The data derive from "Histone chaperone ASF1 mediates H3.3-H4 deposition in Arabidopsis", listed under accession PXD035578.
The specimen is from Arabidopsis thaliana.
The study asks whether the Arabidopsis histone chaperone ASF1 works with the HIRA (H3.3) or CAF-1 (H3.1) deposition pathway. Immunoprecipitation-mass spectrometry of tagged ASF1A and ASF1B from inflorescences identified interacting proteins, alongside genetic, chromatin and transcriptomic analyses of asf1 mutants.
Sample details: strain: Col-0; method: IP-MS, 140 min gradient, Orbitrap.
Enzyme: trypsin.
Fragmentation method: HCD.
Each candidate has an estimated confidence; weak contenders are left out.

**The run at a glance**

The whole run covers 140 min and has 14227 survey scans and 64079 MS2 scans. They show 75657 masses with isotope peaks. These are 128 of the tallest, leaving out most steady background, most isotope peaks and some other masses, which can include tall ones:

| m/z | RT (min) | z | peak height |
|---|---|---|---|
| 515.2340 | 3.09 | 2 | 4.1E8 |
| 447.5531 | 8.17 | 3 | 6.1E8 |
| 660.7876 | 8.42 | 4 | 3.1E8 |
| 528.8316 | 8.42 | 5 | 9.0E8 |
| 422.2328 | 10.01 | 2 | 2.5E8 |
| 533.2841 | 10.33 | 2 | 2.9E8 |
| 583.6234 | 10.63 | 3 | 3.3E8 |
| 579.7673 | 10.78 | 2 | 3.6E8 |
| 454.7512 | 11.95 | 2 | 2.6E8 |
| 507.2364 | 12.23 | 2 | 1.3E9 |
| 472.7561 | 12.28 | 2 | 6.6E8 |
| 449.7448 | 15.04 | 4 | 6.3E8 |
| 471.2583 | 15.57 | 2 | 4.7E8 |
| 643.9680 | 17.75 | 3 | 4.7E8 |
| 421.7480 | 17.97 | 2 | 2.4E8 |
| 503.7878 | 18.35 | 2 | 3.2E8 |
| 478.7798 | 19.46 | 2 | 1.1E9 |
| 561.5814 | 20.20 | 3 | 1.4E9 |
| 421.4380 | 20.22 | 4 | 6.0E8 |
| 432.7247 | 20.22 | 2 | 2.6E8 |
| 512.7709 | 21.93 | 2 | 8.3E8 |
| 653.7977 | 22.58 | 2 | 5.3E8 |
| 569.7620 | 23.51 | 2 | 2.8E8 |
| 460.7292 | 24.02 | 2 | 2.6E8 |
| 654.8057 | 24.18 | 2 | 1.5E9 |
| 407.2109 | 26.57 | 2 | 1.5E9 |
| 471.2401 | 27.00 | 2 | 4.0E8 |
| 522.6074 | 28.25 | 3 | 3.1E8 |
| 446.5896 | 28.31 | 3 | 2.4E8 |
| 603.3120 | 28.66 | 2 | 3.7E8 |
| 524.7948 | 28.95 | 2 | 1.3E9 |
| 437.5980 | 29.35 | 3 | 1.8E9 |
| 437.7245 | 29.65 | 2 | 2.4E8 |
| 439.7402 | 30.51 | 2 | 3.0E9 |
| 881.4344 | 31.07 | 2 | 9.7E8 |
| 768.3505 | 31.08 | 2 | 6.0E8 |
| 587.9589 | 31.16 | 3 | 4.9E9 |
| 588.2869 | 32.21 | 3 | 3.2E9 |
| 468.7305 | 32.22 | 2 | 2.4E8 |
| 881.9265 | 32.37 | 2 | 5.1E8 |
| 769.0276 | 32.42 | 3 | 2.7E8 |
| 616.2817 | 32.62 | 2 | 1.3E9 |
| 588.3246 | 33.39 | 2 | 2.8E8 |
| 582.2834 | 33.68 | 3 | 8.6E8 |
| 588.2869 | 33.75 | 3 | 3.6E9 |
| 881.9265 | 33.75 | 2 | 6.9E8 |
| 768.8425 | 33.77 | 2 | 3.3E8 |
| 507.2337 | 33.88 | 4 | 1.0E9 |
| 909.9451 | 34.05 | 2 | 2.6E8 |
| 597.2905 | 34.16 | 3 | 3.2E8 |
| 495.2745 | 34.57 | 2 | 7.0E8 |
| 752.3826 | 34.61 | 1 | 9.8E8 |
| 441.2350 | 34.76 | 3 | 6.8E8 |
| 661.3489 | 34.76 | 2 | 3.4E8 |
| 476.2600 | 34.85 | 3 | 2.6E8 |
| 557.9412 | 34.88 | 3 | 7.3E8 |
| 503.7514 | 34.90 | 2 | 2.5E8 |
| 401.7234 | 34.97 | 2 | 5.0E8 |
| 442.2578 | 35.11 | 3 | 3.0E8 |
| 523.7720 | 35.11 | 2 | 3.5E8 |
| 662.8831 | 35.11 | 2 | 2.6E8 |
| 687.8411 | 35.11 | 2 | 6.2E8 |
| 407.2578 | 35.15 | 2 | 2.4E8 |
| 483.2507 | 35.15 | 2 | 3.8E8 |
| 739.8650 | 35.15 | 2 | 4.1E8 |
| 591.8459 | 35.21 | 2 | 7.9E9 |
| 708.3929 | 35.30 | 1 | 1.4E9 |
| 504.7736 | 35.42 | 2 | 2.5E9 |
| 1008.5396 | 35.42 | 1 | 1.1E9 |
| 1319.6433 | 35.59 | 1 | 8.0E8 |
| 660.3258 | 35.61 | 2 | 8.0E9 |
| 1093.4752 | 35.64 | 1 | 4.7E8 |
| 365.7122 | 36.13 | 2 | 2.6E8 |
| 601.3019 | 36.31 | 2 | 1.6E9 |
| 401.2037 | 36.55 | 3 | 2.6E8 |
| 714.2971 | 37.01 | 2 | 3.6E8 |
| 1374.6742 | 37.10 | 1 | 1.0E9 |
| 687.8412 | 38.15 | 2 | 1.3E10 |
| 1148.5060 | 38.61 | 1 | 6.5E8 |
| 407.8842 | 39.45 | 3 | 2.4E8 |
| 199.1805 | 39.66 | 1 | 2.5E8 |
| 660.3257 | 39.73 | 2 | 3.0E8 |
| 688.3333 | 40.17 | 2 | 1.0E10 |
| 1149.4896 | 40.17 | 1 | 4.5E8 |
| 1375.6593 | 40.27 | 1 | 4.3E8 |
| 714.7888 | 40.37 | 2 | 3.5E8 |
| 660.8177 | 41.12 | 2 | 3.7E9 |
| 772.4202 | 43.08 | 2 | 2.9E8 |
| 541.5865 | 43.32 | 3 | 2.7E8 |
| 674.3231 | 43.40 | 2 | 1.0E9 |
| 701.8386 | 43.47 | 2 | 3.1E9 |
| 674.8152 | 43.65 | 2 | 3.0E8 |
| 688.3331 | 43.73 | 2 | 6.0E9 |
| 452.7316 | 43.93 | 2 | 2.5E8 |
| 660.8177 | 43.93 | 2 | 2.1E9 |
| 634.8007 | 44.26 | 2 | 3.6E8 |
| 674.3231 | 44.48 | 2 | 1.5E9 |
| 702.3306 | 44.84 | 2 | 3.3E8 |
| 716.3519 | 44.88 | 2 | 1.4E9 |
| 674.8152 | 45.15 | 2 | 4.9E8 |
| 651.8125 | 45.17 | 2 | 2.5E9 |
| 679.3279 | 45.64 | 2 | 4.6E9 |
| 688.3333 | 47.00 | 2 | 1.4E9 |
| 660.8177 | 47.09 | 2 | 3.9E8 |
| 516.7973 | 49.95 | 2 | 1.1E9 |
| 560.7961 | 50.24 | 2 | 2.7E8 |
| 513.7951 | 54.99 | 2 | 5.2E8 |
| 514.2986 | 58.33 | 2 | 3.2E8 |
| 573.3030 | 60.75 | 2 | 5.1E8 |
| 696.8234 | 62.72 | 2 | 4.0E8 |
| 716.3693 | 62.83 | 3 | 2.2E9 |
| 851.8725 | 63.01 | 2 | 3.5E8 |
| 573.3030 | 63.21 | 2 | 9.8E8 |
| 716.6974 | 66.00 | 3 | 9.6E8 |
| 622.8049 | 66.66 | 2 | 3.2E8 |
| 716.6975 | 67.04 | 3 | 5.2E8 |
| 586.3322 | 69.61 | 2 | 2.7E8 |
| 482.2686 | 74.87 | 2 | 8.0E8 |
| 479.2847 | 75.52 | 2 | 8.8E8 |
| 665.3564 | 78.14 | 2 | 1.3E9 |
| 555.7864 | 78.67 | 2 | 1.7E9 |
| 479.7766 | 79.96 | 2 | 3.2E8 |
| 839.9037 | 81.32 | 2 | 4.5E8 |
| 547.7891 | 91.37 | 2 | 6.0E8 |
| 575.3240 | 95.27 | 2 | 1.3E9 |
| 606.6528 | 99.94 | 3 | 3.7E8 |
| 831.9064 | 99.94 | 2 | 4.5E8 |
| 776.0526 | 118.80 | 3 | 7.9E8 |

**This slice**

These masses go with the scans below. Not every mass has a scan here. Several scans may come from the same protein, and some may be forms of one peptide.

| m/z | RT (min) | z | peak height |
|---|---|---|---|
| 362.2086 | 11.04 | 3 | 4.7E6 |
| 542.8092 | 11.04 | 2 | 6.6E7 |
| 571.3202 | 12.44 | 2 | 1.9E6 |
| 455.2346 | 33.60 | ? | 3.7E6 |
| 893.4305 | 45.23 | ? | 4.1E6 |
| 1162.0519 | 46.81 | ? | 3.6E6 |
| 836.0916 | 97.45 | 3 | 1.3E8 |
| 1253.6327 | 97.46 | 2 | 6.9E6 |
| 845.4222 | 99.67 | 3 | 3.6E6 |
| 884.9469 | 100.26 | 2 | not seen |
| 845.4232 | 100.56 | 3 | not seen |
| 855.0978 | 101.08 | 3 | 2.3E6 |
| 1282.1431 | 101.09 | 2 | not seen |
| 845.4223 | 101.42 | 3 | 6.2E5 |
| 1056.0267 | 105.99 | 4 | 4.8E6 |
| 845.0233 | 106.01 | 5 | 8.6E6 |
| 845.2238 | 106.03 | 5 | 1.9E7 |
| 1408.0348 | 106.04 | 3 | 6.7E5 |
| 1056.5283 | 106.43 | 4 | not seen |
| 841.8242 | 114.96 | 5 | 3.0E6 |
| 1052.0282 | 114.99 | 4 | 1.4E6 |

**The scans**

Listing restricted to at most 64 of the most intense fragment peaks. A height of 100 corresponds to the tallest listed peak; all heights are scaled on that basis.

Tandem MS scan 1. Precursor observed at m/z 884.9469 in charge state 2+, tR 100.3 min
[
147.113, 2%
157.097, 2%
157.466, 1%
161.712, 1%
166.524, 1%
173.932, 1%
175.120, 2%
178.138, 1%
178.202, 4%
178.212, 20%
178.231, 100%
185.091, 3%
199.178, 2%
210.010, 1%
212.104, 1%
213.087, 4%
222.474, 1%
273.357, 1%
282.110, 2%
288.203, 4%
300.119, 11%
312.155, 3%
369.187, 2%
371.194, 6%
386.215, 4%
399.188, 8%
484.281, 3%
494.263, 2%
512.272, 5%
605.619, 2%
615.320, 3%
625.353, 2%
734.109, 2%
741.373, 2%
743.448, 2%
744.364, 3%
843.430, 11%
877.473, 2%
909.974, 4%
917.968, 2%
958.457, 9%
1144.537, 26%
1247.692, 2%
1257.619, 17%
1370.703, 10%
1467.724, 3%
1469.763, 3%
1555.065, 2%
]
Proposed sequence: SPDVLIWDVETQPNR 99%
Protein: WD-40 repeat-containing protein MSI4 (MSI4, O22607)
Annotated peaks:
[
147.113, 2% (unknown)
157.097, 2% (a2)
157.466, 1% (unknown)
161.712, 1% (unknown)
166.524, 1% (unknown)
173.932, 1% (unknown)
175.120, 2% (y1)
178.138, 1% (unknown)
178.202, 4% (unknown)
178.212, 20% (unknown)
178.231, 100% (unknown)
185.091, 3% (b2)
199.178, 2% (unknown)
210.010, 1% (unknown)
212.104, 1% (internal PN)
213.087, 4% (internal PD)
222.474, 1% (unknown)
273.357, 1% (unknown)
282.110, 2% (b3-H2O)
288.203, 4% (unknown)
300.119, 11% (b3)
312.155, 3% (internal PDV)
369.187, 2% (y3-NH3)
371.194, 6% (a4)
386.215, 4% (y3)
399.188, 8% (b4)
484.281, 3% (unknown)
494.263, 2% (b5-H2O)
512.272, 5% (b5)
605.619, 2% (unknown)
615.320, 3% (y5)
625.353, 2% (b6)
734.109, 2% (unknown)
741.373, 2% (unknown)
743.448, 2% (unknown)
744.364, 3% (y6)
843.430, 11% (y7)
877.473, 2% (unknown)
909.974, 4% (unknown)
917.968, 2% (unknown)
958.457, 9% (y8)
1144.537, 26% (y9)
1247.692, 2% (unknown)
1257.619, 17% (y10)
1370.703, 10% (y11)
1467.724, 3% (unknown)
1469.763, 3% (y12)
1555.065, 2% (unknown)
]

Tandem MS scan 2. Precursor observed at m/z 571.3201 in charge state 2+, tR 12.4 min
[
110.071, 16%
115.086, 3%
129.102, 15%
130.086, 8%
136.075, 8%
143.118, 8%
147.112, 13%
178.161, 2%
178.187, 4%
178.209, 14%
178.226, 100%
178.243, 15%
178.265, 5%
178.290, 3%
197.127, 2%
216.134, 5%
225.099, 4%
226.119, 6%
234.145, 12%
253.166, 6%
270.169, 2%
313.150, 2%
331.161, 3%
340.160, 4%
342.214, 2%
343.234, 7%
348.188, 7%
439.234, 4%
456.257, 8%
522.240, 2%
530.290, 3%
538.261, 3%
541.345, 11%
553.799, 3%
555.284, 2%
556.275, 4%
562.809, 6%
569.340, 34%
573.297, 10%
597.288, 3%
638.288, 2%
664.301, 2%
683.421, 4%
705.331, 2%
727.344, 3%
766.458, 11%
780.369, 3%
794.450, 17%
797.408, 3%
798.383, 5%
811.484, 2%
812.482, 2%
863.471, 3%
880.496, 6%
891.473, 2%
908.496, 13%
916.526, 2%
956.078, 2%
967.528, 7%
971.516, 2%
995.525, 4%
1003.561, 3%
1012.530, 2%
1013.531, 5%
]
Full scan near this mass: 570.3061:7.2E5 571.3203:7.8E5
Proposed sequence: (+57.02)-IRELPQNSK 85%
Protein: WD-40 repeat-containing protein MSI4 (MSI4, O22607) (or a close relative)
Annotated peaks:
[
110.071, 16% (unknown)
115.086, 3% (unknown)
129.102, 15% (y1-H2O)
130.086, 8% (y1-NH3)
136.075, 8% (unknown)
143.118, 8% (a1)
147.112, 13% (y1)
178.161, 2% (unknown)
178.187, 4% (unknown)
178.209, 14% (unknown)
178.226, 100% (unknown)
178.243, 15% (unknown)
178.265, 5% (unknown)
178.290, 3% (unknown)
197.127, 2% (unknown)
216.134, 5% (y2-H2O)
225.099, 4% (unknown)
226.119, 6% (unknown)
234.145, 12% (y2)
253.166, 6% (unknown)
270.169, 2% (unknown)
313.150, 2% (unknown)
331.161, 3% (y3-NH3)
340.160, 4% (internal PQN)
342.214, 2% (unknown)
343.234, 7% (unknown)
348.188, 7% (y3)
439.234, 4% (b3-NH3)
456.257, 8% (b3)
522.240, 2% (unknown)
530.290, 3% (unknown)
538.261, 3% (unknown)
541.345, 11% (a4)
553.799, 3% (unknown)
555.284, 2% (y5-H2O)
556.275, 4% (y5-NH3)
562.809, 6% (parent-NH3++)
569.340, 34% (b4)
573.297, 10% (y5)
597.288, 3% (unknown)
638.288, 2% (unknown)
664.301, 2% (unknown)
683.421, 4% (unknown)
705.331, 2% (unknown)
727.344, 3% (unknown)
766.458, 11% (a6)
780.369, 3% (unknown)
794.450, 17% (b6)
797.408, 3% (y7-H2O)
798.383, 5% (unknown)
811.484, 2% (unknown)
812.482, 2% (unknown)
863.471, 3% (unknown)
880.496, 6% (a7)
891.473, 2% (b7-NH3)
908.496, 13% (b7)
916.526, 2% (unknown)
956.078, 2% (unknown)
967.528, 7% (a8)
971.516, 2% (y8)
995.525, 4% (b8)
1003.561, 3% (unknown)
1012.530, 2% (unknown)
1013.531, 5% (unknown)
]

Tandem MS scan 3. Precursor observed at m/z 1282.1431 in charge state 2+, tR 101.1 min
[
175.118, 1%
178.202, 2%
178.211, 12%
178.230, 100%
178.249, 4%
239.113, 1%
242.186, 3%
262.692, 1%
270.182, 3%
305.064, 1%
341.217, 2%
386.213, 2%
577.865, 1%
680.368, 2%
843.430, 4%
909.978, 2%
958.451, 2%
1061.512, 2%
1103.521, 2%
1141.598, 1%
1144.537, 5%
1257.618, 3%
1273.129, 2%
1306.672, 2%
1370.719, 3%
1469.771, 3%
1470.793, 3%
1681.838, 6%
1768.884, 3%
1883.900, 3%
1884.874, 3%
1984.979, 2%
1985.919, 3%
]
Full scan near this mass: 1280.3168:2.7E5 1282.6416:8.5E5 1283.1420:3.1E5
Relative to scan 1, this peptide measures about 794.39 Da heavier. The peaks in common include that scan's y1, y3, y7, y8, y9, y10, y11 and y12. Shifted by that mass: that scan's b5 to 1306.672 (b12 here).
Proposed sequence: (+57.02)-IVATHTDSPDVLIWDVETQPNR 70%
Protein: WD-40 repeat-containing protein MSI4 (MSI4, O22607), if the peptide is right
Annotated peaks:
[
175.118, 1% (y1)
178.202, 2% (unknown)
178.211, 12% (unknown)
178.230, 100% (unknown)
178.249, 4% (unknown)
239.113, 1% (unknown)
242.186, 3% (a2)
262.692, 1% (unknown)
270.182, 3% (b2)
305.064, 1% (unknown)
341.217, 2% (b3)
386.213, 2% (y3)
577.865, 1% (unknown)
680.368, 2% (b6)
843.430, 4% (y7)
909.978, 2% (unknown)
958.451, 2% (y8)
1061.512, 2% (y18++)
1103.521, 2% (y19-NH3++)
1141.598, 1% (unknown)
1144.537, 5% (y9)
1257.618, 3% (y10)
1273.129, 2% (parent-H2O++)
1306.672, 2% (b12)
1370.719, 3% (y11)
1469.771, 3% (y12)
1470.793, 3% (unknown)
1681.838, 6% (y14)
1768.884, 3% (y15)
1883.900, 3% (y16)
1884.874, 3% (unknown)
1984.979, 2% (y17)
1985.919, 3% (unknown)
]

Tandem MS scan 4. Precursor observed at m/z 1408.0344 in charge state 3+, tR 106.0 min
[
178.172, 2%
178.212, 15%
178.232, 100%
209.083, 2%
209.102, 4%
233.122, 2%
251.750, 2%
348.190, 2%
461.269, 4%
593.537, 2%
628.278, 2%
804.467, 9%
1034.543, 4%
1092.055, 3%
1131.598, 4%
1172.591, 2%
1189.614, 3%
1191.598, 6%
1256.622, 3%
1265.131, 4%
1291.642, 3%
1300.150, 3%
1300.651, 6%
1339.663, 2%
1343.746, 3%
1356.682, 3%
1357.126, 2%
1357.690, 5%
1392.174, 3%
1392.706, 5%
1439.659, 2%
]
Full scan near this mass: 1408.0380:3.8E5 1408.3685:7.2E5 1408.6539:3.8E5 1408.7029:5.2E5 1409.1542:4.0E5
Proposed sequence: HAVLGAANSRPDLILTGHQDNAEFALAM(+15.99)C(+57.02)PTEPFVLSGGK as its M+1 isotope 85%
Protein: WD-40 repeat-containing protein MSI4 (MSI4, O22607)
Annotated peaks:
[
178.172, 2% (unknown)
178.212, 15% (unknown)
178.232, 100% (unknown)
209.083, 2% (unknown)
209.102, 4% (b2)
233.122, 2% (unknown)
251.750, 2% (unknown)
348.190, 2% (y4)
461.269, 4% (y5)
593.537, 2% (unknown)
628.278, 2% (unknown)
804.467, 9% (y8)
1034.543, 4% (y10)
1092.055, 3% (unknown)
1131.598, 4% (y11)
1172.591, 2% (b12-NH3)
1189.614, 3% (b12)
1191.598, 6% (unknown)
1256.622, 3% (unknown)
1265.131, 4% (unknown)
1291.642, 3% (y12)
1300.150, 3% (b25++)
1300.651, 6% (b25++ iso1)
1339.663, 2% (unknown)
1343.746, 3% (unknown)
1356.682, 3% (b26++)
1357.126, 2% (unknown)
1357.690, 5% (unknown)
1392.174, 3% (unknown)
1392.706, 5% (unknown)
1439.659, 2% (unknown)
]

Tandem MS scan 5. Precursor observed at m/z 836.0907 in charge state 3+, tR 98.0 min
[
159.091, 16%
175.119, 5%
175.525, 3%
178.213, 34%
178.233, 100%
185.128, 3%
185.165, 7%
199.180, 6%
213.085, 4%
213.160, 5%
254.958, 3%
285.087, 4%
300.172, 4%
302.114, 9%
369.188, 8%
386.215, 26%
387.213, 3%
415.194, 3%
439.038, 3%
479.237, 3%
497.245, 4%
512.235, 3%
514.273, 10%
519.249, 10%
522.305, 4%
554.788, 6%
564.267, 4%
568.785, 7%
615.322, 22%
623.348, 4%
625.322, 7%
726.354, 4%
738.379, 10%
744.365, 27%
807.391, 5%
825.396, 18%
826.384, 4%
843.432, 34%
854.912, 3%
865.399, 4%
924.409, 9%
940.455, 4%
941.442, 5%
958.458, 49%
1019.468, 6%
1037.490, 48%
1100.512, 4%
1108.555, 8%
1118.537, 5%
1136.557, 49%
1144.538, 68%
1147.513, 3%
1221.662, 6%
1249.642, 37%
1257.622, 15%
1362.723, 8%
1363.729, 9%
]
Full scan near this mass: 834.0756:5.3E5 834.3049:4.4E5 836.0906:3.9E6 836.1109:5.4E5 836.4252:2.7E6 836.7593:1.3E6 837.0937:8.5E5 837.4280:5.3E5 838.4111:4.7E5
Relative to scan 1, the neutral mass is about 737.37 Da heavier. Shared peaks include that scan's y1, y3, y5, y6, y7, y8, y9 and y10. Moved by the same mass: that scan's b3 to 1037.490 (b10 here), b4 to 1136.557 (b11 here), b5 to 1249.642 (b12 here), b6 to 1362.723 (b13 here).
Proposed sequence: IVATHTDSPDVLIWDVETQPNR 99%
Protein: WD-40 repeat-containing protein MSI4 (MSI4, O22607)
Annotated peaks:
[
159.091, 16% (imm W)
175.119, 5% (y1)
175.525, 3% (unknown)
178.213, 34% (unknown)
178.233, 100% (unknown)
185.128, 3% (unknown)
185.165, 7% (a2)
199.180, 6% (unknown)
213.085, 4% (internal PD)
213.160, 5% (b2)
254.958, 3% (unknown)
285.087, 4% (unknown)
300.172, 4% (internal IW)
302.114, 9% (internal WD)
369.188, 8% (y3-NH3)
386.215, 26% (y3)
387.213, 3% (unknown)
415.194, 3% (unknown)
439.038, 3% (unknown)
479.237, 3% (unknown)
497.245, 4% (y4-NH3)
512.235, 3% (unknown)
514.273, 10% (y4)
519.249, 10% (b10++)
522.305, 4% (b5)
554.788, 6% (unknown)
564.267, 4% (unknown)
568.785, 7% (b11++)
615.322, 22% (y5)
623.348, 4% (b6)
625.322, 7% (b12++)
726.354, 4% (y6-H2O)
738.379, 10% (b7)
744.365, 27% (y6)
807.391, 5% (unknown)
825.396, 18% (unknown)
826.384, 4% (unknown)
843.432, 34% (y7)
854.912, 3% (unknown)
865.399, 4% (unknown)
924.409, 9% (unknown)
940.455, 4% (y8-H2O)
941.442, 5% (unknown)
958.458, 49% (y8)
1019.468, 6% (unknown)
1037.490, 48% (b10)
1100.512, 4% (unknown)
1108.555, 8% (unknown)
1118.537, 5% (unknown)
1136.557, 49% (b11)
1144.538, 68% (y9)
1147.513, 3% (unknown)
1221.662, 6% (unknown)
1249.642, 37% (b12)
1257.622, 15% (y10)
1362.723, 8% (b13)
1363.729, 9% (b13 iso1)
]

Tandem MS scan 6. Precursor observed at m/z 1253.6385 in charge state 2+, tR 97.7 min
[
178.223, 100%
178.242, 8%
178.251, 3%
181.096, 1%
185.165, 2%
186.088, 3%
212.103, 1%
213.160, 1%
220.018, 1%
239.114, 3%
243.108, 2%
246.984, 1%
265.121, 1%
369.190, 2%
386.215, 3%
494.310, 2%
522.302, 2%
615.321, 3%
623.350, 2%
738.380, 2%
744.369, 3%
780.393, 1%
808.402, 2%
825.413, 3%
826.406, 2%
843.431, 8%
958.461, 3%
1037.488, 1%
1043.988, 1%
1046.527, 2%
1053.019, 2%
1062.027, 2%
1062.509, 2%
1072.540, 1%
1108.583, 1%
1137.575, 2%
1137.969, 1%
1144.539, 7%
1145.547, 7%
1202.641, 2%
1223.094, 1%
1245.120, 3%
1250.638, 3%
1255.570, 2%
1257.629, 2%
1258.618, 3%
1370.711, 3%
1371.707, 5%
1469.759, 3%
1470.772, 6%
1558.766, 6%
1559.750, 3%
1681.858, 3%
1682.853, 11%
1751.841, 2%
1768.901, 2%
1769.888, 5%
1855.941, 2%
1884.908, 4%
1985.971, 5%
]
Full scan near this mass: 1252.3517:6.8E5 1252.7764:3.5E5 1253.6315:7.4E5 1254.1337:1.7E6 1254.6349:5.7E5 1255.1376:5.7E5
The same neutral mass as scan 5, in a different charge state and at about the same time. The peaks in common include that scan's b10, y3, y5, y6, y7, y8, y9 and y10.
Proposed sequence: IVATHTDSPDVLIWDVETQPNR 99%
Protein: WD-40 repeat-containing protein MSI4 (MSI4, O22607)
Annotated peaks:
[
178.223, 100% (unknown)
178.242, 8% (unknown)
178.251, 3% (unknown)
181.096, 1% (unknown)
185.165, 2% (a2)
186.088, 3% (unknown)
212.103, 1% (unknown)
213.160, 1% (b2)
220.018, 1% (unknown)
239.114, 3% (unknown)
243.108, 2% (unknown)
246.984, 1% (unknown)
265.121, 1% (unknown)
369.190, 2% (y3-NH3)
386.215, 3% (y3)
494.310, 2% (a5)
522.302, 2% (b5)
615.321, 3% (y5)
623.350, 2% (b6)
738.380, 2% (b7)
744.369, 3% (y6)
780.393, 1% (unknown)
808.402, 2% (unknown)
825.413, 3% (b8)
826.406, 2% (y7-NH3)
843.431, 8% (y7)
958.461, 3% (y8)
1037.488, 1% (b10)
1043.988, 1% (unknown)
1046.527, 2% (unknown)
1053.019, 2% (unknown)
1062.027, 2% (unknown)
1062.509, 2% (unknown)
1072.540, 1% (unknown)
1108.583, 1% (unknown)
1137.575, 2% (unknown)
1137.969, 1% (unknown)
1144.539, 7% (y9)
1145.547, 7% (y9 iso1)
1202.641, 2% (unknown)
1223.094, 1% (unknown)
1245.120, 3% (parent-NH3++)
1250.638, 3% (unknown)
1255.570, 2% (unknown)
1257.629, 2% (y10)
1258.618, 3% (unknown)
1370.711, 3% (y11)
1371.707, 5% (unknown)
1469.759, 3% (unknown)
1470.772, 6% (unknown)
1558.766, 6% (unknown)
1559.750, 3% (unknown)
1681.858, 3% (y14)
1682.853, 11% (unknown)
1751.841, 2% (unknown)
1768.901, 2% (y15)
1769.888, 5% (unknown)
1855.941, 2% (unknown)
1884.908, 4% (unknown)
1985.971, 5% (unknown)
]

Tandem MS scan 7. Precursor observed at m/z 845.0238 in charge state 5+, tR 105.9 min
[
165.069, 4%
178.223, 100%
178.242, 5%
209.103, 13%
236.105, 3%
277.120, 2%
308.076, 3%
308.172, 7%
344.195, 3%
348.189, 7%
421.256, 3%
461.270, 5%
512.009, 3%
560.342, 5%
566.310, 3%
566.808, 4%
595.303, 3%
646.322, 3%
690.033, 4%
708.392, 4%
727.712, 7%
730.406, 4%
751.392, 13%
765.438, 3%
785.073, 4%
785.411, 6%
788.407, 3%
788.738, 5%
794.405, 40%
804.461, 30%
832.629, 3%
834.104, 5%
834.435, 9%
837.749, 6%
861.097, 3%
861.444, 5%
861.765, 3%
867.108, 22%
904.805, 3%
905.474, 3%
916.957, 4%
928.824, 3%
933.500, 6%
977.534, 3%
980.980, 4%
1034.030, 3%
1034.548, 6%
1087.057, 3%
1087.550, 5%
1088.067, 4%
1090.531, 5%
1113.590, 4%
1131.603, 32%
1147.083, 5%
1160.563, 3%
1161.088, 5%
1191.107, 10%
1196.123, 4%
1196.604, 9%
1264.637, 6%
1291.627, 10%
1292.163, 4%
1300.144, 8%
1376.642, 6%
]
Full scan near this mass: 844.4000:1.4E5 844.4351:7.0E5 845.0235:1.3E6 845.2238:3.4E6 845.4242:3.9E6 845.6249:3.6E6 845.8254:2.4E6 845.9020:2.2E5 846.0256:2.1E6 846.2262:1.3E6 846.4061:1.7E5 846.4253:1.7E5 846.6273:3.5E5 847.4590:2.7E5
Proposed sequence: HAVLGAANSRPDLILTGHQDNAEFALAM(+15.99)C(+57.02)PTEPFVLSGGK 99%
Protein: WD-40 repeat-containing protein MSI4 (MSI4, O22607)
Annotated peaks:
[
165.069, 4% (unknown)
178.223, 100% (unknown)
178.242, 5% (unknown)
209.103, 13% (b2)
236.105, 3% (unknown)
277.120, 2% (internal EF)
308.076, 3% (internal M(+15.99)C(+57.02))
308.172, 7% (b3)
344.195, 3% (internal PFV)
348.189, 7% (y4)
421.256, 3% (b4)
461.270, 5% (y5)
512.009, 3% (unknown)
560.342, 5% (y6)
566.310, 3% (y11++)
566.808, 4% (unknown)
595.303, 3% (b12++)
646.322, 3% (y12++)
690.033, 4% (unknown)
708.392, 4% (b14++)
727.712, 7% (b21+++)
730.406, 4% (unknown)
751.392, 13% (b22+++)
765.438, 3% (unknown)
785.073, 4% (unknown)
785.411, 6% (unknown)
788.407, 3% (unknown)
788.738, 5% (unknown)
794.405, 40% (b23+++)
804.461, 30% (y8)
832.629, 3% (unknown)
834.104, 5% (unknown)
834.435, 9% (unknown)
837.749, 6% (unknown)
861.097, 3% (unknown)
861.444, 5% (unknown)
861.765, 3% (unknown)
867.108, 22% (b25+++)
904.805, 3% (b26+++)
905.474, 3% (unknown)
916.957, 4% (unknown)
928.824, 3% (unknown)
933.500, 6% (y9)
977.534, 3% (b10)
980.980, 4% (unknown)
1034.030, 3% (b20++)
1034.548, 6% (y10)
1087.057, 3% (unknown)
1087.550, 5% (unknown)
1088.067, 4% (unknown)
1090.531, 5% (unknown)
1113.590, 4% (y11-H2O)
1131.603, 32% (y11)
1147.083, 5% (unknown)
1160.563, 3% (unknown)
1161.088, 5% (unknown)
1191.107, 10% (b23++)
1196.123, 4% (unknown)
1196.604, 9% (unknown)
1264.637, 6% (b24++)
1291.627, 10% (y12)
1292.163, 4% (unknown)
1300.144, 8% (b25++)
1376.642, 6% (unknown)
]

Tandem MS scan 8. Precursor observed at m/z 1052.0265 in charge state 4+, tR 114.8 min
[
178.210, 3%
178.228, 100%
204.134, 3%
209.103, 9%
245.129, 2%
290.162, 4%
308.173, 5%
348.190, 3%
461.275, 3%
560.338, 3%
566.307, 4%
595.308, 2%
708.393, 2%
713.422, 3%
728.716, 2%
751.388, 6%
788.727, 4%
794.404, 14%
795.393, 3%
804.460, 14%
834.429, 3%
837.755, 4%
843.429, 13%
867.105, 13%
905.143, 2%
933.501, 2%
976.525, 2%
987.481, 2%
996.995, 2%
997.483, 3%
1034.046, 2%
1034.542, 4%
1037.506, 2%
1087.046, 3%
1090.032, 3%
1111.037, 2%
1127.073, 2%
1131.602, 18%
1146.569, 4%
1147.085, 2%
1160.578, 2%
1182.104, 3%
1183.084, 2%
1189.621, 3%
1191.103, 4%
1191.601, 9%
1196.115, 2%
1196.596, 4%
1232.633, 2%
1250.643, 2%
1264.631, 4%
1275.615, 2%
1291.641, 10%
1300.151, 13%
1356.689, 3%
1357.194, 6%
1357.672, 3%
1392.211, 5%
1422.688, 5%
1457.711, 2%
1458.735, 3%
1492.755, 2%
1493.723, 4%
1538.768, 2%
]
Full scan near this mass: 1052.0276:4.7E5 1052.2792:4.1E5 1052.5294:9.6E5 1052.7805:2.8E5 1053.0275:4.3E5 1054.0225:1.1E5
Against scan 7, this peptide measures about 16.01 Da lighter. Recurring here: scan 7's y5, y6, y8, y9, y10, y11, y11++ and y12.
Proposed sequence: HAVLGAANSRPDLILTGHQDNAEFALAMC(+57.02)PTEPFVLSGGK 99%
Protein: WD-40 repeat-containing protein MSI4 (MSI4, O22607)
Annotated peaks:
[
178.210, 3% (unknown)
178.228, 100% (unknown)
204.134, 3% (y2)
209.103, 9% (b2)
245.129, 2% (internal PF)
290.162, 4% (b3-H2O)
308.173, 5% (b3)
348.190, 3% (y4)
461.275, 3% (y5)
560.338, 3% (y6)
566.307, 4% (y11++)
595.308, 2% (b12++)
708.393, 2% (b14++)
713.422, 3% (unknown)
728.716, 2% (unknown)
751.388, 6% (b22+++)
788.727, 4% (unknown)
794.404, 14% (b23+++)
795.393, 3% (y15-NH3++)
804.460, 14% (y8)
834.429, 3% (unknown)
837.755, 4% (unknown)
843.429, 13% (b24+++)
867.105, 13% (b25+++)
905.143, 2% (unknown)
933.501, 2% (y9)
976.525, 2% (b19++)
987.481, 2% (unknown)
996.995, 2% (unknown)
997.483, 3% (unknown)
1034.046, 2% (b20++)
1034.542, 4% (y10)
1037.506, 2% (unknown)
1087.046, 3% (unknown)
1090.032, 3% (unknown)
1111.037, 2% (unknown)
1127.073, 2% (unknown)
1131.602, 18% (y11)
1146.569, 4% (unknown)
1147.085, 2% (unknown)
1160.578, 2% (unknown)
1182.104, 3% (b23-H2O++)
1183.084, 2% (unknown)
1189.621, 3% (b12)
1191.103, 4% (b23++)
1191.601, 9% (b23++ iso1)
1196.115, 2% (unknown)
1196.596, 4% (unknown)
1232.633, 2% (unknown)
1250.643, 2% (unknown)
1264.631, 4% (b24++)
1275.615, 2% (unknown)
1291.641, 10% (y12)
1300.151, 13% (b25++)
1356.689, 3% (b26++)
1357.194, 6% (b26++ iso1)
1357.672, 3% (unknown)
1392.211, 5% (b27++)
1422.688, 5% (y13)
1457.711, 2% (b28++)
1458.735, 3% (unknown)
1492.755, 2% (unknown)
1493.723, 4% (y14)
1538.768, 2% (unknown)
]

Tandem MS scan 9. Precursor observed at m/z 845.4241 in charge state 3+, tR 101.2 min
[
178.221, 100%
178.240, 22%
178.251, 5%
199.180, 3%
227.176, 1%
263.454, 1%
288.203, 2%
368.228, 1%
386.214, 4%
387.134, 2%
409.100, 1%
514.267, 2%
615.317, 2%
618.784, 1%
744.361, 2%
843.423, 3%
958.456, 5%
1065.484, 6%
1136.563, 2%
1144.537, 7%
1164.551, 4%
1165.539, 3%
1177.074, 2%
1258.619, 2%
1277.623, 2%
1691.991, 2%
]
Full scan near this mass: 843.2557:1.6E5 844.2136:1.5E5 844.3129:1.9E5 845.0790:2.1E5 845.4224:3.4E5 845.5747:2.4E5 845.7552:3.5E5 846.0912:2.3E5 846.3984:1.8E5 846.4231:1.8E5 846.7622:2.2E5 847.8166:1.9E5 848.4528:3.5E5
Proposed sequence: (+27.99)-IVATHTDSPDVLIWDVETQPNR 15%; alternatively IVATHTDS(+27.99)PDVLIWDVETQPNR 10%
Protein: WD-40 repeat-containing protein MSI4 (MSI4, O22607), if the peptide is right
Annotated peaks for the first candidate:
[
178.221, 100% (unknown)
178.240, 22% (unknown)
178.251, 5% (unknown)
199.180, 3% (unknown)
227.176, 1% (unknown)
263.454, 1% (unknown)
288.203, 2% (unknown)
368.228, 1% (unknown)
386.214, 4% (y3)
387.134, 2% (unknown)
409.100, 1% (unknown)
514.267, 2% (y4)
615.317, 2% (y5)
618.784, 1% (unknown)
744.361, 2% (y6)
843.423, 3% (y7)
958.456, 5% (y8)
1065.484, 6% (b10)
1136.563, 2% (unknown)
1144.537, 7% (y9)
1164.551, 4% (b11)
1165.539, 3% (unknown)
1177.074, 2% (unknown)
1258.619, 2% (unknown)
1277.623, 2% (b12)
1691.991, 2% (unknown)
]

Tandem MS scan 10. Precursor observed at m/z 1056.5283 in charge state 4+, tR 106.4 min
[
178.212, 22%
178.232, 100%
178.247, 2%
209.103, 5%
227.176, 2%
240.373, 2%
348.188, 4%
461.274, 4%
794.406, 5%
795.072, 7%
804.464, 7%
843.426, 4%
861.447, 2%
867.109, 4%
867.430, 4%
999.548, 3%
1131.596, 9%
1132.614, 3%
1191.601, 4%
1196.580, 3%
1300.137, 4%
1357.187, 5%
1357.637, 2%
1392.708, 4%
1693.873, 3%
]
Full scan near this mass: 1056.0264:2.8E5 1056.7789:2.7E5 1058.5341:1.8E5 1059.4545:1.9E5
Proposed sequence: HAVLGAANSRPDLILTGHQDNAEFALAM(+15.99)C(+57.02)PTEPFVLSGGK as its M+2 isotope 30%; alternatively HAVLGAANSRPDLILTGHQDN(+0.98)AEFALAM(+15.99)C(+57.02)PTEPFVLSGGK as its M+1 isotope 15%; alternatively HAVLGAAN(+0.98)SRPDLILTGHQDNAEFALAM(+15.99)C(+57.02)PTEPFVLSGGK as its M+1 isotope 10%
Protein: WD-40 repeat-containing protein MSI4 (MSI4, O22607), if the peptide is right
Annotated peaks for the first candidate:
[
178.212, 22% (unknown)
178.232, 100% (unknown)
178.247, 2% (unknown)
209.103, 5% (b2)
227.176, 2% (unknown)
240.373, 2% (unknown)
348.188, 4% (y4)
461.274, 4% (y5)
794.406, 5% (b23+++)
795.072, 7% (unknown)
804.464, 7% (y8)
843.426, 4% (b24+++)
861.447, 2% (unknown)
867.109, 4% (b25+++)
867.430, 4% (unknown)
999.548, 3% (unknown)
1131.596, 9% (y11)
1132.614, 3% (unknown)
1191.601, 4% (unknown)
1196.580, 3% (unknown)
1300.137, 4% (b25++)
1357.187, 5% (unknown)
1357.637, 2% (unknown)
1392.708, 4% (unknown)
1693.873, 3% (unknown)
]

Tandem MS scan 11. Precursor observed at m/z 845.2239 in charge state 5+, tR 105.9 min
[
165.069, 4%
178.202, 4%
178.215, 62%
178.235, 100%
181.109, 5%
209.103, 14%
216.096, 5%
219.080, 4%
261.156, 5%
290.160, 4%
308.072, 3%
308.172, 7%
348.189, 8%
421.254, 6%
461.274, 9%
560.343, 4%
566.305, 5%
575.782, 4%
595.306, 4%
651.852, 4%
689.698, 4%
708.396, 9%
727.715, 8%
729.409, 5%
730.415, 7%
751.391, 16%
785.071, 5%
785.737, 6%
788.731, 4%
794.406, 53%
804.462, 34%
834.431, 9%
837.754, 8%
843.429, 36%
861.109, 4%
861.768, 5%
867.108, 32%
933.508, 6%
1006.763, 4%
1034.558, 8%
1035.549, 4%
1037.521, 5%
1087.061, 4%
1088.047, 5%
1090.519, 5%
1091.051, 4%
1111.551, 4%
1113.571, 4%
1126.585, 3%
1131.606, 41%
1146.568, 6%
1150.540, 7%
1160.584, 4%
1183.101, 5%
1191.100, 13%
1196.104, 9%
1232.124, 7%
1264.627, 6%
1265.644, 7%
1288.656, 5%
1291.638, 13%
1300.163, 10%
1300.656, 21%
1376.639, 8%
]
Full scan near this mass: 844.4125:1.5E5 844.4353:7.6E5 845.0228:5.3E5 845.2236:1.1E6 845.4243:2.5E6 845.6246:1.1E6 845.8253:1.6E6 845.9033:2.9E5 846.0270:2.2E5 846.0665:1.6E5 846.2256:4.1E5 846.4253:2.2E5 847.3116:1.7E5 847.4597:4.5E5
Proposed sequence: HAVLGAANSRPDLILTGHQDNAEFALAM(+15.99)C(+57.02)PTEPFVLSGGK as its M+1 isotope 99%
Protein: WD-40 repeat-containing protein MSI4 (MSI4, O22607)
Annotated peaks:
[
165.069, 4% (unknown)
178.202, 4% (unknown)
178.215, 62% (unknown)
178.235, 100% (unknown)
181.109, 5% (a2)
209.103, 14% (b2)
216.096, 5% (unknown)
219.080, 4% (internal AM(+15.99))
261.156, 5% (y3)
290.160, 4% (b3-H2O)
308.072, 3% (internal M(+15.99)C(+57.02))
308.172, 7% (b3)
348.189, 8% (y4)
421.254, 6% (b4)
461.274, 9% (y5)
560.343, 4% (y6)
566.305, 5% (y11++)
575.782, 4% (unknown)
595.306, 4% (b12++)
651.852, 4% (b13++)
689.698, 4% (b20+++)
708.396, 9% (b14++)
727.715, 8% (b21+++)
729.409, 5% (unknown)
730.415, 7% (unknown)
751.391, 16% (b22+++)
785.071, 5% (unknown)
785.737, 6% (unknown)
788.731, 4% (unknown)
794.406, 53% (b23+++)
804.462, 34% (y8)
834.431, 9% (unknown)
837.754, 8% (unknown)
843.429, 36% (b24+++)
861.109, 4% (unknown)
861.768, 5% (unknown)
867.108, 32% (b25+++)
933.508, 6% (y9)
1006.763, 4% (unknown)
1034.558, 8% (y10)
1035.549, 4% (unknown)
1037.521, 5% (unknown)
1087.061, 4% (unknown)
1088.047, 5% (unknown)
1090.519, 5% (unknown)
1091.051, 4% (b21++)
1111.551, 4% (unknown)
1113.571, 4% (unknown)
1126.585, 3% (b22++)
1131.606, 41% (y11)
1146.568, 6% (unknown)
1150.540, 7% (unknown)
1160.584, 4% (unknown)
1183.101, 5% (unknown)
1191.100, 13% (b23++)
1196.104, 9% (unknown)
1232.124, 7% (unknown)
1264.627, 6% (b24++)
1265.644, 7% (unknown)
1288.656, 5% (unknown)
1291.638, 13% (y12)
1300.163, 10% (b25++)
1300.656, 21% (b25++ iso1)
1376.639, 8% (unknown)
]

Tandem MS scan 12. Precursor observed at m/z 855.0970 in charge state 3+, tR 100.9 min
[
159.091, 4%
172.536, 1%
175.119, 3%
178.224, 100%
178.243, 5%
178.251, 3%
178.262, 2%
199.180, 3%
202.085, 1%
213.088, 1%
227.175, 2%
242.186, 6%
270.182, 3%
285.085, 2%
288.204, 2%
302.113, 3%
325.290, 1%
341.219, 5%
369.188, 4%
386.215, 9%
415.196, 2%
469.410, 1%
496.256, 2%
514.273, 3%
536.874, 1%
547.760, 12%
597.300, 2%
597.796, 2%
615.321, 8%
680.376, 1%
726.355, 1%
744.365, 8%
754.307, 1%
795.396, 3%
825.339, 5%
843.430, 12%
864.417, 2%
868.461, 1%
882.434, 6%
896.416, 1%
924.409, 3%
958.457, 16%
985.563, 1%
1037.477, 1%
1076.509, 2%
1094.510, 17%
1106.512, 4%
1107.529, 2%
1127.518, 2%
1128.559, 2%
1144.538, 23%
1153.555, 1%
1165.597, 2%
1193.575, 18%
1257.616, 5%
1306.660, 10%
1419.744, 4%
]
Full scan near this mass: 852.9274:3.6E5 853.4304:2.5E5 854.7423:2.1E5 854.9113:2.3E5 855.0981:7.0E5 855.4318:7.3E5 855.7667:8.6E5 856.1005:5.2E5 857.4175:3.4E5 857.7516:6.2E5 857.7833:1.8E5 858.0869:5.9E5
Against scan 6, this peptide measures about 57.01 Da heavier. Recurring here: that scan's y3, y5, y6, y7, y8, y9 and y10. Shifted by that mass: that scan's b7 to 795.396, b8 to 882.434, b10 to 1094.510.
Proposed sequence: (+57.02)-IVATHTDSPDVLIWDVETQPNR 70%
Protein: WD-40 repeat-containing protein MSI4 (MSI4, O22607), if the peptide is right
Annotated peaks:
[
159.091, 4% (imm W)
172.536, 1% (unknown)
175.119, 3% (y1)
178.224, 100% (unknown)
178.243, 5% (unknown)
178.251, 3% (unknown)
178.262, 2% (unknown)
199.180, 3% (internal LI-CO)
202.085, 1% (unknown)
213.088, 1% (internal PD)
227.175, 2% (internal LI)
242.186, 6% (a2)
270.182, 3% (b2)
285.085, 2% (unknown)
288.204, 2% (unknown)
302.113, 3% (internal WD)
325.290, 1% (unknown)
341.219, 5% (b3)
369.188, 4% (y3-NH3)
386.215, 9% (y3)
415.196, 2% (internal IWD)
469.410, 1% (unknown)
496.256, 2% (unknown)
514.273, 3% (y4)
536.874, 1% (unknown)
547.760, 12% (b10++)
597.300, 2% (b11++)
597.796, 2% (b11++ iso1)
615.321, 8% (y5)
680.376, 1% (b6)
726.355, 1% (y6-H2O)
744.365, 8% (y6)
754.307, 1% (unknown)
795.396, 3% (b7)
825.339, 5% (unknown)
843.430, 12% (y7)
864.417, 2% (b8-H2O)
868.461, 1% (unknown)
882.434, 6% (b8)
896.416, 1% (unknown)
924.409, 3% (unknown)
958.457, 16% (y8)
985.563, 1% (unknown)
1037.477, 1% (unknown)
1076.509, 2% (b10-H2O)
1094.510, 17% (b10)
1106.512, 4% (unknown)
1107.529, 2% (unknown)
1127.518, 2% (y9-NH3)
1128.559, 2% (unknown)
1144.538, 23% (y9)
1153.555, 1% (unknown)
1165.597, 2% (unknown)
1193.575, 18% (b11)
1257.616, 5% (y10)
1306.660, 10% (b12)
1419.744, 4% (b13)
]

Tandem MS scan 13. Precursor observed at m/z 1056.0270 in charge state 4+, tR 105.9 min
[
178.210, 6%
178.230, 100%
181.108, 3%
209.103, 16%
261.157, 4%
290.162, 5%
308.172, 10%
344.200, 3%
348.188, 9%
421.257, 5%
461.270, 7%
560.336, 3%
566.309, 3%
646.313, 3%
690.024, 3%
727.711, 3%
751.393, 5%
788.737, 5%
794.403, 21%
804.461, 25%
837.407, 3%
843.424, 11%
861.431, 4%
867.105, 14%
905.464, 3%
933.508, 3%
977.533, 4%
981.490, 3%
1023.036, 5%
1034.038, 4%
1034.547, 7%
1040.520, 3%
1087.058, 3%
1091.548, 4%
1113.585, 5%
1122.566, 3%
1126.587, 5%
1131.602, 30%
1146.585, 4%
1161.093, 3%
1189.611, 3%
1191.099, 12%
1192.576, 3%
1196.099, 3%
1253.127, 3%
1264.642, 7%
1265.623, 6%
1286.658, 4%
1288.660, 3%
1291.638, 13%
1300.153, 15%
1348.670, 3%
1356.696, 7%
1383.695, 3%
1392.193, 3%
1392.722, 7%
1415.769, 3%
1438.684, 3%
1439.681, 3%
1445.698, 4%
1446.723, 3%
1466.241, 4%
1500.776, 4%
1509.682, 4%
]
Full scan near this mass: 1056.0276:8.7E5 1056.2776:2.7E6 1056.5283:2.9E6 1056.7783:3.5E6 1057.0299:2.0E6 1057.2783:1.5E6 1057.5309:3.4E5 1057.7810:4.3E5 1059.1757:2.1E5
The same neutral mass as scan 7, in a different charge state and at about the same time. The peaks in common include that scan's y6, y8, y9, y10, y11, y11++, y12 and y12++.
Proposed sequence: HAVLGAANSRPDLILTGHQDNAEFALAM(+15.99)C(+57.02)PTEPFVLSGGK 99%
Protein: WD-40 repeat-containing protein MSI4 (MSI4, O22607)
Annotated peaks:
[
178.210, 6% (unknown)
178.230, 100% (unknown)
181.108, 3% (a2)
209.103, 16% (b2)
261.157, 4% (y3)
290.162, 5% (b3-H2O)
308.172, 10% (b3)
344.200, 3% (internal PFV)
348.188, 9% (y4)
421.257, 5% (b4)
461.270, 7% (y5)
560.336, 3% (y6)
566.309, 3% (y11++)
646.313, 3% (y12++)
690.024, 3% (unknown)
727.711, 3% (b21+++)
751.393, 5% (b22+++)
788.737, 5% (unknown)
794.403, 21% (b23+++)
804.461, 25% (y8)
837.407, 3% (unknown)
843.424, 11% (b24+++)
861.431, 4% (unknown)
867.105, 14% (b25+++)
905.464, 3% (unknown)
933.508, 3% (y9)
977.533, 4% (b10)
981.490, 3% (unknown)
1023.036, 5% (unknown)
1034.038, 4% (b20++)
1034.547, 7% (y10)
1040.520, 3% (unknown)
1087.058, 3% (unknown)
1091.548, 4% (unknown)
1113.585, 5% (y11-H2O)
1122.566, 3% (unknown)
1126.587, 5% (b22++)
1131.602, 30% (y11)
1146.585, 4% (unknown)
1161.093, 3% (unknown)
1189.611, 3% (b12)
1191.099, 12% (b23++)
1192.576, 3% (unknown)
1196.099, 3% (unknown)
1253.127, 3% (unknown)
1264.642, 7% (b24++)
1265.623, 6% (unknown)
1286.658, 4% (unknown)
1288.660, 3% (unknown)
1291.638, 13% (y12)
1300.153, 15% (b25++)
1348.670, 3% (unknown)
1356.696, 7% (b26++)
1383.695, 3% (b27-NH3++)
1392.193, 3% (b27++)
1392.722, 7% (unknown)
1415.769, 3% (b14)
1438.684, 3% (y13)
1439.681, 3% (y13 iso1)
1445.698, 4% (unknown)
1446.723, 3% (unknown)
1466.241, 4% (unknown)
1500.776, 4% (unknown)
1509.682, 4% (y14)
]

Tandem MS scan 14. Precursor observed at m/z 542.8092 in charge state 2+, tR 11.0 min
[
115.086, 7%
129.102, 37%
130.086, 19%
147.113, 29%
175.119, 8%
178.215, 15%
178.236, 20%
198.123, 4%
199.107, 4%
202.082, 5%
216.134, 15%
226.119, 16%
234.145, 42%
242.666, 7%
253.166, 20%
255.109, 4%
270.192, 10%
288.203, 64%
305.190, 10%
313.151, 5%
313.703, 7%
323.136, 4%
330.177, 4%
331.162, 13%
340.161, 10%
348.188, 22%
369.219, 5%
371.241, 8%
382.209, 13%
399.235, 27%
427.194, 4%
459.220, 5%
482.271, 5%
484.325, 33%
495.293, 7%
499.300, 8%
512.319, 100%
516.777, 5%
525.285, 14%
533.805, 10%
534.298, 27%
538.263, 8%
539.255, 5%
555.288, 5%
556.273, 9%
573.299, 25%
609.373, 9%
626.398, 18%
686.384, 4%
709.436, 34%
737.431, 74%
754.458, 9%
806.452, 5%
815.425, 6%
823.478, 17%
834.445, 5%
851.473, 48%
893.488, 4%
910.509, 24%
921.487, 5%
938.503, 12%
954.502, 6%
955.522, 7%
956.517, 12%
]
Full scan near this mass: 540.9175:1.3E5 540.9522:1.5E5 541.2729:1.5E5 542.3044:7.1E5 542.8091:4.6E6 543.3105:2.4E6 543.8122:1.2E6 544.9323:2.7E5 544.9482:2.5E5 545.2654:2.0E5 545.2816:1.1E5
Compared with scan 2, this peptide measures about 57.02 Da lighter. Shared peaks include scan 2's y1, y2, y3 and y5. Shifted by that mass: scan 2's b3 to 399.235, b4 to 512.319, b6 to 737.431, b7 to 851.473, b8 to 938.503.
Proposed sequence: IRELPQNSK 99%
Protein: WD-40 repeat-containing protein MSI4 (MSI4, O22607) (or a close relative)
Annotated peaks:
[
115.086, 7% (unknown)
129.102, 37% (y1-H2O)
130.086, 19% (y1-NH3)
147.113, 29% (y1)
175.119, 8% (unknown)
178.215, 15% (unknown)
178.236, 20% (unknown)
198.123, 4% (internal PQ-CO)
199.107, 4% (unknown)
202.082, 5% (internal NS)
216.134, 15% (y2-H2O)
226.119, 16% (internal PQ)
234.145, 42% (y2)
242.666, 7% (unknown)
253.166, 20% (b2-NH3)
255.109, 4% (unknown)
270.192, 10% (b2)
288.203, 64% (unknown)
305.190, 10% (b5++)
313.151, 5% (unknown)
313.703, 7% (unknown)
323.136, 4% (unknown)
330.177, 4% (y3-H2O)
331.162, 13% (y3-NH3)
340.161, 10% (internal PQN)
348.188, 22% (y3)
369.219, 5% (b6++)
371.241, 8% (a3)
382.209, 13% (b3-NH3)
399.235, 27% (b3)
427.194, 4% (internal PQNS)
459.220, 5% (y4-NH3)
482.271, 5% (unknown)
484.325, 33% (a4)
495.293, 7% (b4-NH3)
499.300, 8% (unknown)
512.319, 100% (b4)
516.777, 5% (unknown)
525.285, 14% (unknown)
533.805, 10% (parent-H2O++)
534.298, 27% (parent-NH3++)
538.263, 8% (unknown)
539.255, 5% (unknown)
555.288, 5% (y5-H2O)
556.273, 9% (y5-NH3)
573.299, 25% (y5)
609.373, 9% (b5)
626.398, 18% (unknown)
686.384, 4% (y6)
709.436, 34% (a6)
737.431, 74% (b6)
754.458, 9% (unknown)
806.452, 5% (unknown)
815.425, 6% (y7)
823.478, 17% (a7)
834.445, 5% (b7-NH3)
851.473, 48% (b7)
893.488, 4% (unknown)
910.509, 24% (a8)
921.487, 5% (b8-NH3)
938.503, 12% (b8)
954.502, 6% (y8-NH3)
955.522, 7% (unknown)
956.517, 12% (unknown)
]

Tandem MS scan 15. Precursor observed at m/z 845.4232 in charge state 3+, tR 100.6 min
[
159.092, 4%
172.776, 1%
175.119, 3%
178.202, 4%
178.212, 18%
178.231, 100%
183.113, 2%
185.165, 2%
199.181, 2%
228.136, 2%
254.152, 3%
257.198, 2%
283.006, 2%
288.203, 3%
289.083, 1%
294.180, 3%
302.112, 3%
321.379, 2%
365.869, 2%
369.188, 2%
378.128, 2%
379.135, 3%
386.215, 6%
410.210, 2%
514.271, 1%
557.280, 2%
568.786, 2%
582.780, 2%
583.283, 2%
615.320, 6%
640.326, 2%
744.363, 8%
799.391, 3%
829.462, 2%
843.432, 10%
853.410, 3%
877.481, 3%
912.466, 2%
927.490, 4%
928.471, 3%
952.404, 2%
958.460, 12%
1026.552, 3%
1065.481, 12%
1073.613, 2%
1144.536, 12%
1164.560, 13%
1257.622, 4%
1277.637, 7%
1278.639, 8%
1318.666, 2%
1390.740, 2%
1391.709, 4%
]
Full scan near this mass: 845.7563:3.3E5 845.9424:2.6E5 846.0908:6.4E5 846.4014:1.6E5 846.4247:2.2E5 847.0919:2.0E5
Proposed sequence: IVATHTDS(+27.99)PDVLIWDVETQPNR 30%; alternatively (+27.99)-IVATHTDSPDVLIWDVETQPNR 30%; alternatively IVAT(+27.99)HTDSPDVLIWDVETQPNR 10%; alternatively IVATHT(+27.99)DSPDVLIWDVETQPNR 10%
Protein: WD-40 repeat-containing protein MSI4 (MSI4, O22607)
Annotated peaks for the first candidate:
[
159.092, 4% (imm W)
172.776, 1% (unknown)
175.119, 3% (y1)
178.202, 4% (unknown)
178.212, 18% (unknown)
178.231, 100% (unknown)
183.113, 2% (unknown)
185.165, 2% (a2)
199.181, 2% (unknown)
228.136, 2% (unknown)
254.152, 3% (unknown)
257.198, 2% (unknown)
283.006, 2% (unknown)
288.203, 3% (unknown)
289.083, 1% (unknown)
294.180, 3% (unknown)
302.112, 3% (unknown)
321.379, 2% (unknown)
365.869, 2% (unknown)
369.188, 2% (y3-NH3)
378.128, 2% (unknown)
379.135, 3% (unknown)
386.215, 6% (y3)
410.210, 2% (unknown)
514.271, 1% (y4)
557.280, 2% (unknown)
568.786, 2% (unknown)
582.780, 2% (b11++)
583.283, 2% (b11++ iso1)
615.320, 6% (y5)
640.326, 2% (unknown)
744.363, 8% (y6)
799.391, 3% (unknown)
829.462, 2% (unknown)
843.432, 10% (y7)
853.410, 3% (b8)
877.481, 3% (unknown)
912.466, 2% (unknown)
927.490, 4% (unknown)
928.471, 3% (unknown)
952.404, 2% (unknown)
958.460, 12% (y8)
1026.552, 3% (unknown)
1065.481, 12% (b10)
1073.613, 2% (unknown)
1144.536, 12% (y9)
1164.560, 13% (b11)
1257.622, 4% (y10)
1277.637, 7% (b12)
1278.639, 8% (b12 iso1)
1318.666, 2% (unknown)
1390.740, 2% (unknown)
1391.709, 4% (unknown)
]

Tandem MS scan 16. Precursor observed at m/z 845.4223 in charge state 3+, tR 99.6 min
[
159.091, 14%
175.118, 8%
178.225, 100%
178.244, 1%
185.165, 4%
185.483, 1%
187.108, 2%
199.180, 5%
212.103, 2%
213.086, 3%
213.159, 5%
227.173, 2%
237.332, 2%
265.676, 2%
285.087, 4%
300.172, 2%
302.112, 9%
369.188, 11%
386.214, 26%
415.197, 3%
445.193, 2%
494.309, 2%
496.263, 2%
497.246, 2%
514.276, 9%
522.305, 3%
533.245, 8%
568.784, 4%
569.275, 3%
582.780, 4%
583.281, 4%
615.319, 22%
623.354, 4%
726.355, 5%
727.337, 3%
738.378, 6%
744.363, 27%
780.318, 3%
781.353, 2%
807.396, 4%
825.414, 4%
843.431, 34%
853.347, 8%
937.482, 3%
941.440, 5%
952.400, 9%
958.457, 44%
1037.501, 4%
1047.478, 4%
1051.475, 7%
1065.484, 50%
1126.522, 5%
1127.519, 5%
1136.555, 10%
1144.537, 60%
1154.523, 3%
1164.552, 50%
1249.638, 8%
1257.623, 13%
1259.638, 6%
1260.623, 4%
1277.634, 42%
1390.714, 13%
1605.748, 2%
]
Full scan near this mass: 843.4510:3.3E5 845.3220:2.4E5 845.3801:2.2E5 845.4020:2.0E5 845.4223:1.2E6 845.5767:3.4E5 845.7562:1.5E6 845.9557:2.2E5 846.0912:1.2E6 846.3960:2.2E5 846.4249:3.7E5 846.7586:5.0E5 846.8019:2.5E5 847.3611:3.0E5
Proposed sequence: no reliable match

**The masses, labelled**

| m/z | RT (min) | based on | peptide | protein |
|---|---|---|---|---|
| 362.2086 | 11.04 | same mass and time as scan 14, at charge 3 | IRELPQNSK | MSI4 (or a close relative) |
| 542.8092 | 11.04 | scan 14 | IRELPQNSK | MSI4 (or a close relative) |
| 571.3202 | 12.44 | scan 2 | (+57.02)-IRELPQNSK | MSI4 (or a close relative) |
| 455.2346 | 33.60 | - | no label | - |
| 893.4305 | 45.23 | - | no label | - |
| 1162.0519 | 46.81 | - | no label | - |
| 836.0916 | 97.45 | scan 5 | IVATHTDSPDVLIWDVETQPNR | MSI4 |
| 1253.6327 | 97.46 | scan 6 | IVATHTDSPDVLIWDVETQPNR | MSI4 |
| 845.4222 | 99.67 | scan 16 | no label | - |
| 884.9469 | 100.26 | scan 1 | SPDVLIWDVETQPNR | MSI4 |
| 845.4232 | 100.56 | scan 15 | IVATHTDS(+27.99)PDVLIWDVETQPNR (site uncertain) | MSI4 |
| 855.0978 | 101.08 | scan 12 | (+57.02)-IVATHTDSPDVLIWDVETQPNR (uncertain) | MSI4, if the peptide is right |
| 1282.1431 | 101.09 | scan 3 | (+57.02)-IVATHTDSPDVLIWDVETQPNR (uncertain) | MSI4, if the peptide is right |
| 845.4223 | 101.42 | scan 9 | (+27.99)-IVATHTDSPDVLIWDVETQPNR (only a guess) | MSI4, if the peptide is right |
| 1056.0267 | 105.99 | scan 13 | HAVLGAANSRPDLILTGHQDNAEFALAM(+15.99)C(+57.02)PTEPFVLSGGK | MSI4 |
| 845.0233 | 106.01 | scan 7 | HAVLGAANSRPDLILTGHQDNAEFALAM(+15.99)C(+57.02)PTEPFVLSGGK | MSI4 |
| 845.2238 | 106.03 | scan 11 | HAVLGAANSRPDLILTGHQDNAEFALAM(+15.99)C(+57.02)PTEPFVLSGGK as its M+1 isotope | MSI4 |
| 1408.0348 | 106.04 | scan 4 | HAVLGAANSRPDLILTGHQDNAEFALAM(+15.99)C(+57.02)PTEPFVLSGGK as its M+1 isotope | MSI4 |
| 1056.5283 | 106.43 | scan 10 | HAVLGAANSRPDLILTGHQDNAEFALAM(+15.99)C(+57.02)PTEPFVLSGGK as its M+2 isotope (only a guess) | MSI4, if the peptide is right |
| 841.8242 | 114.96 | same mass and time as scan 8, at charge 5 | HAVLGAANSRPDLILTGHQDNAEFALAMC(+57.02)PTEPFVLSGGK | MSI4 |
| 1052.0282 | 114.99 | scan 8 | HAVLGAANSRPDLILTGHQDNAEFALAMC(+57.02)PTEPFVLSGGK | MSI4 |

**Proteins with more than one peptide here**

- Scans 1, 2, 4, 5, 6, 7, 8, 11, 13, 14 and 15: 4 peptides of WD-40 repeat-containing protein MSI4 (MSI4, O22607). These scans cover residues 170-240 of its 507 residues. 1 of the peptides could also come from a close relative. Scans 3, 9, 10 and 12 may belong here too.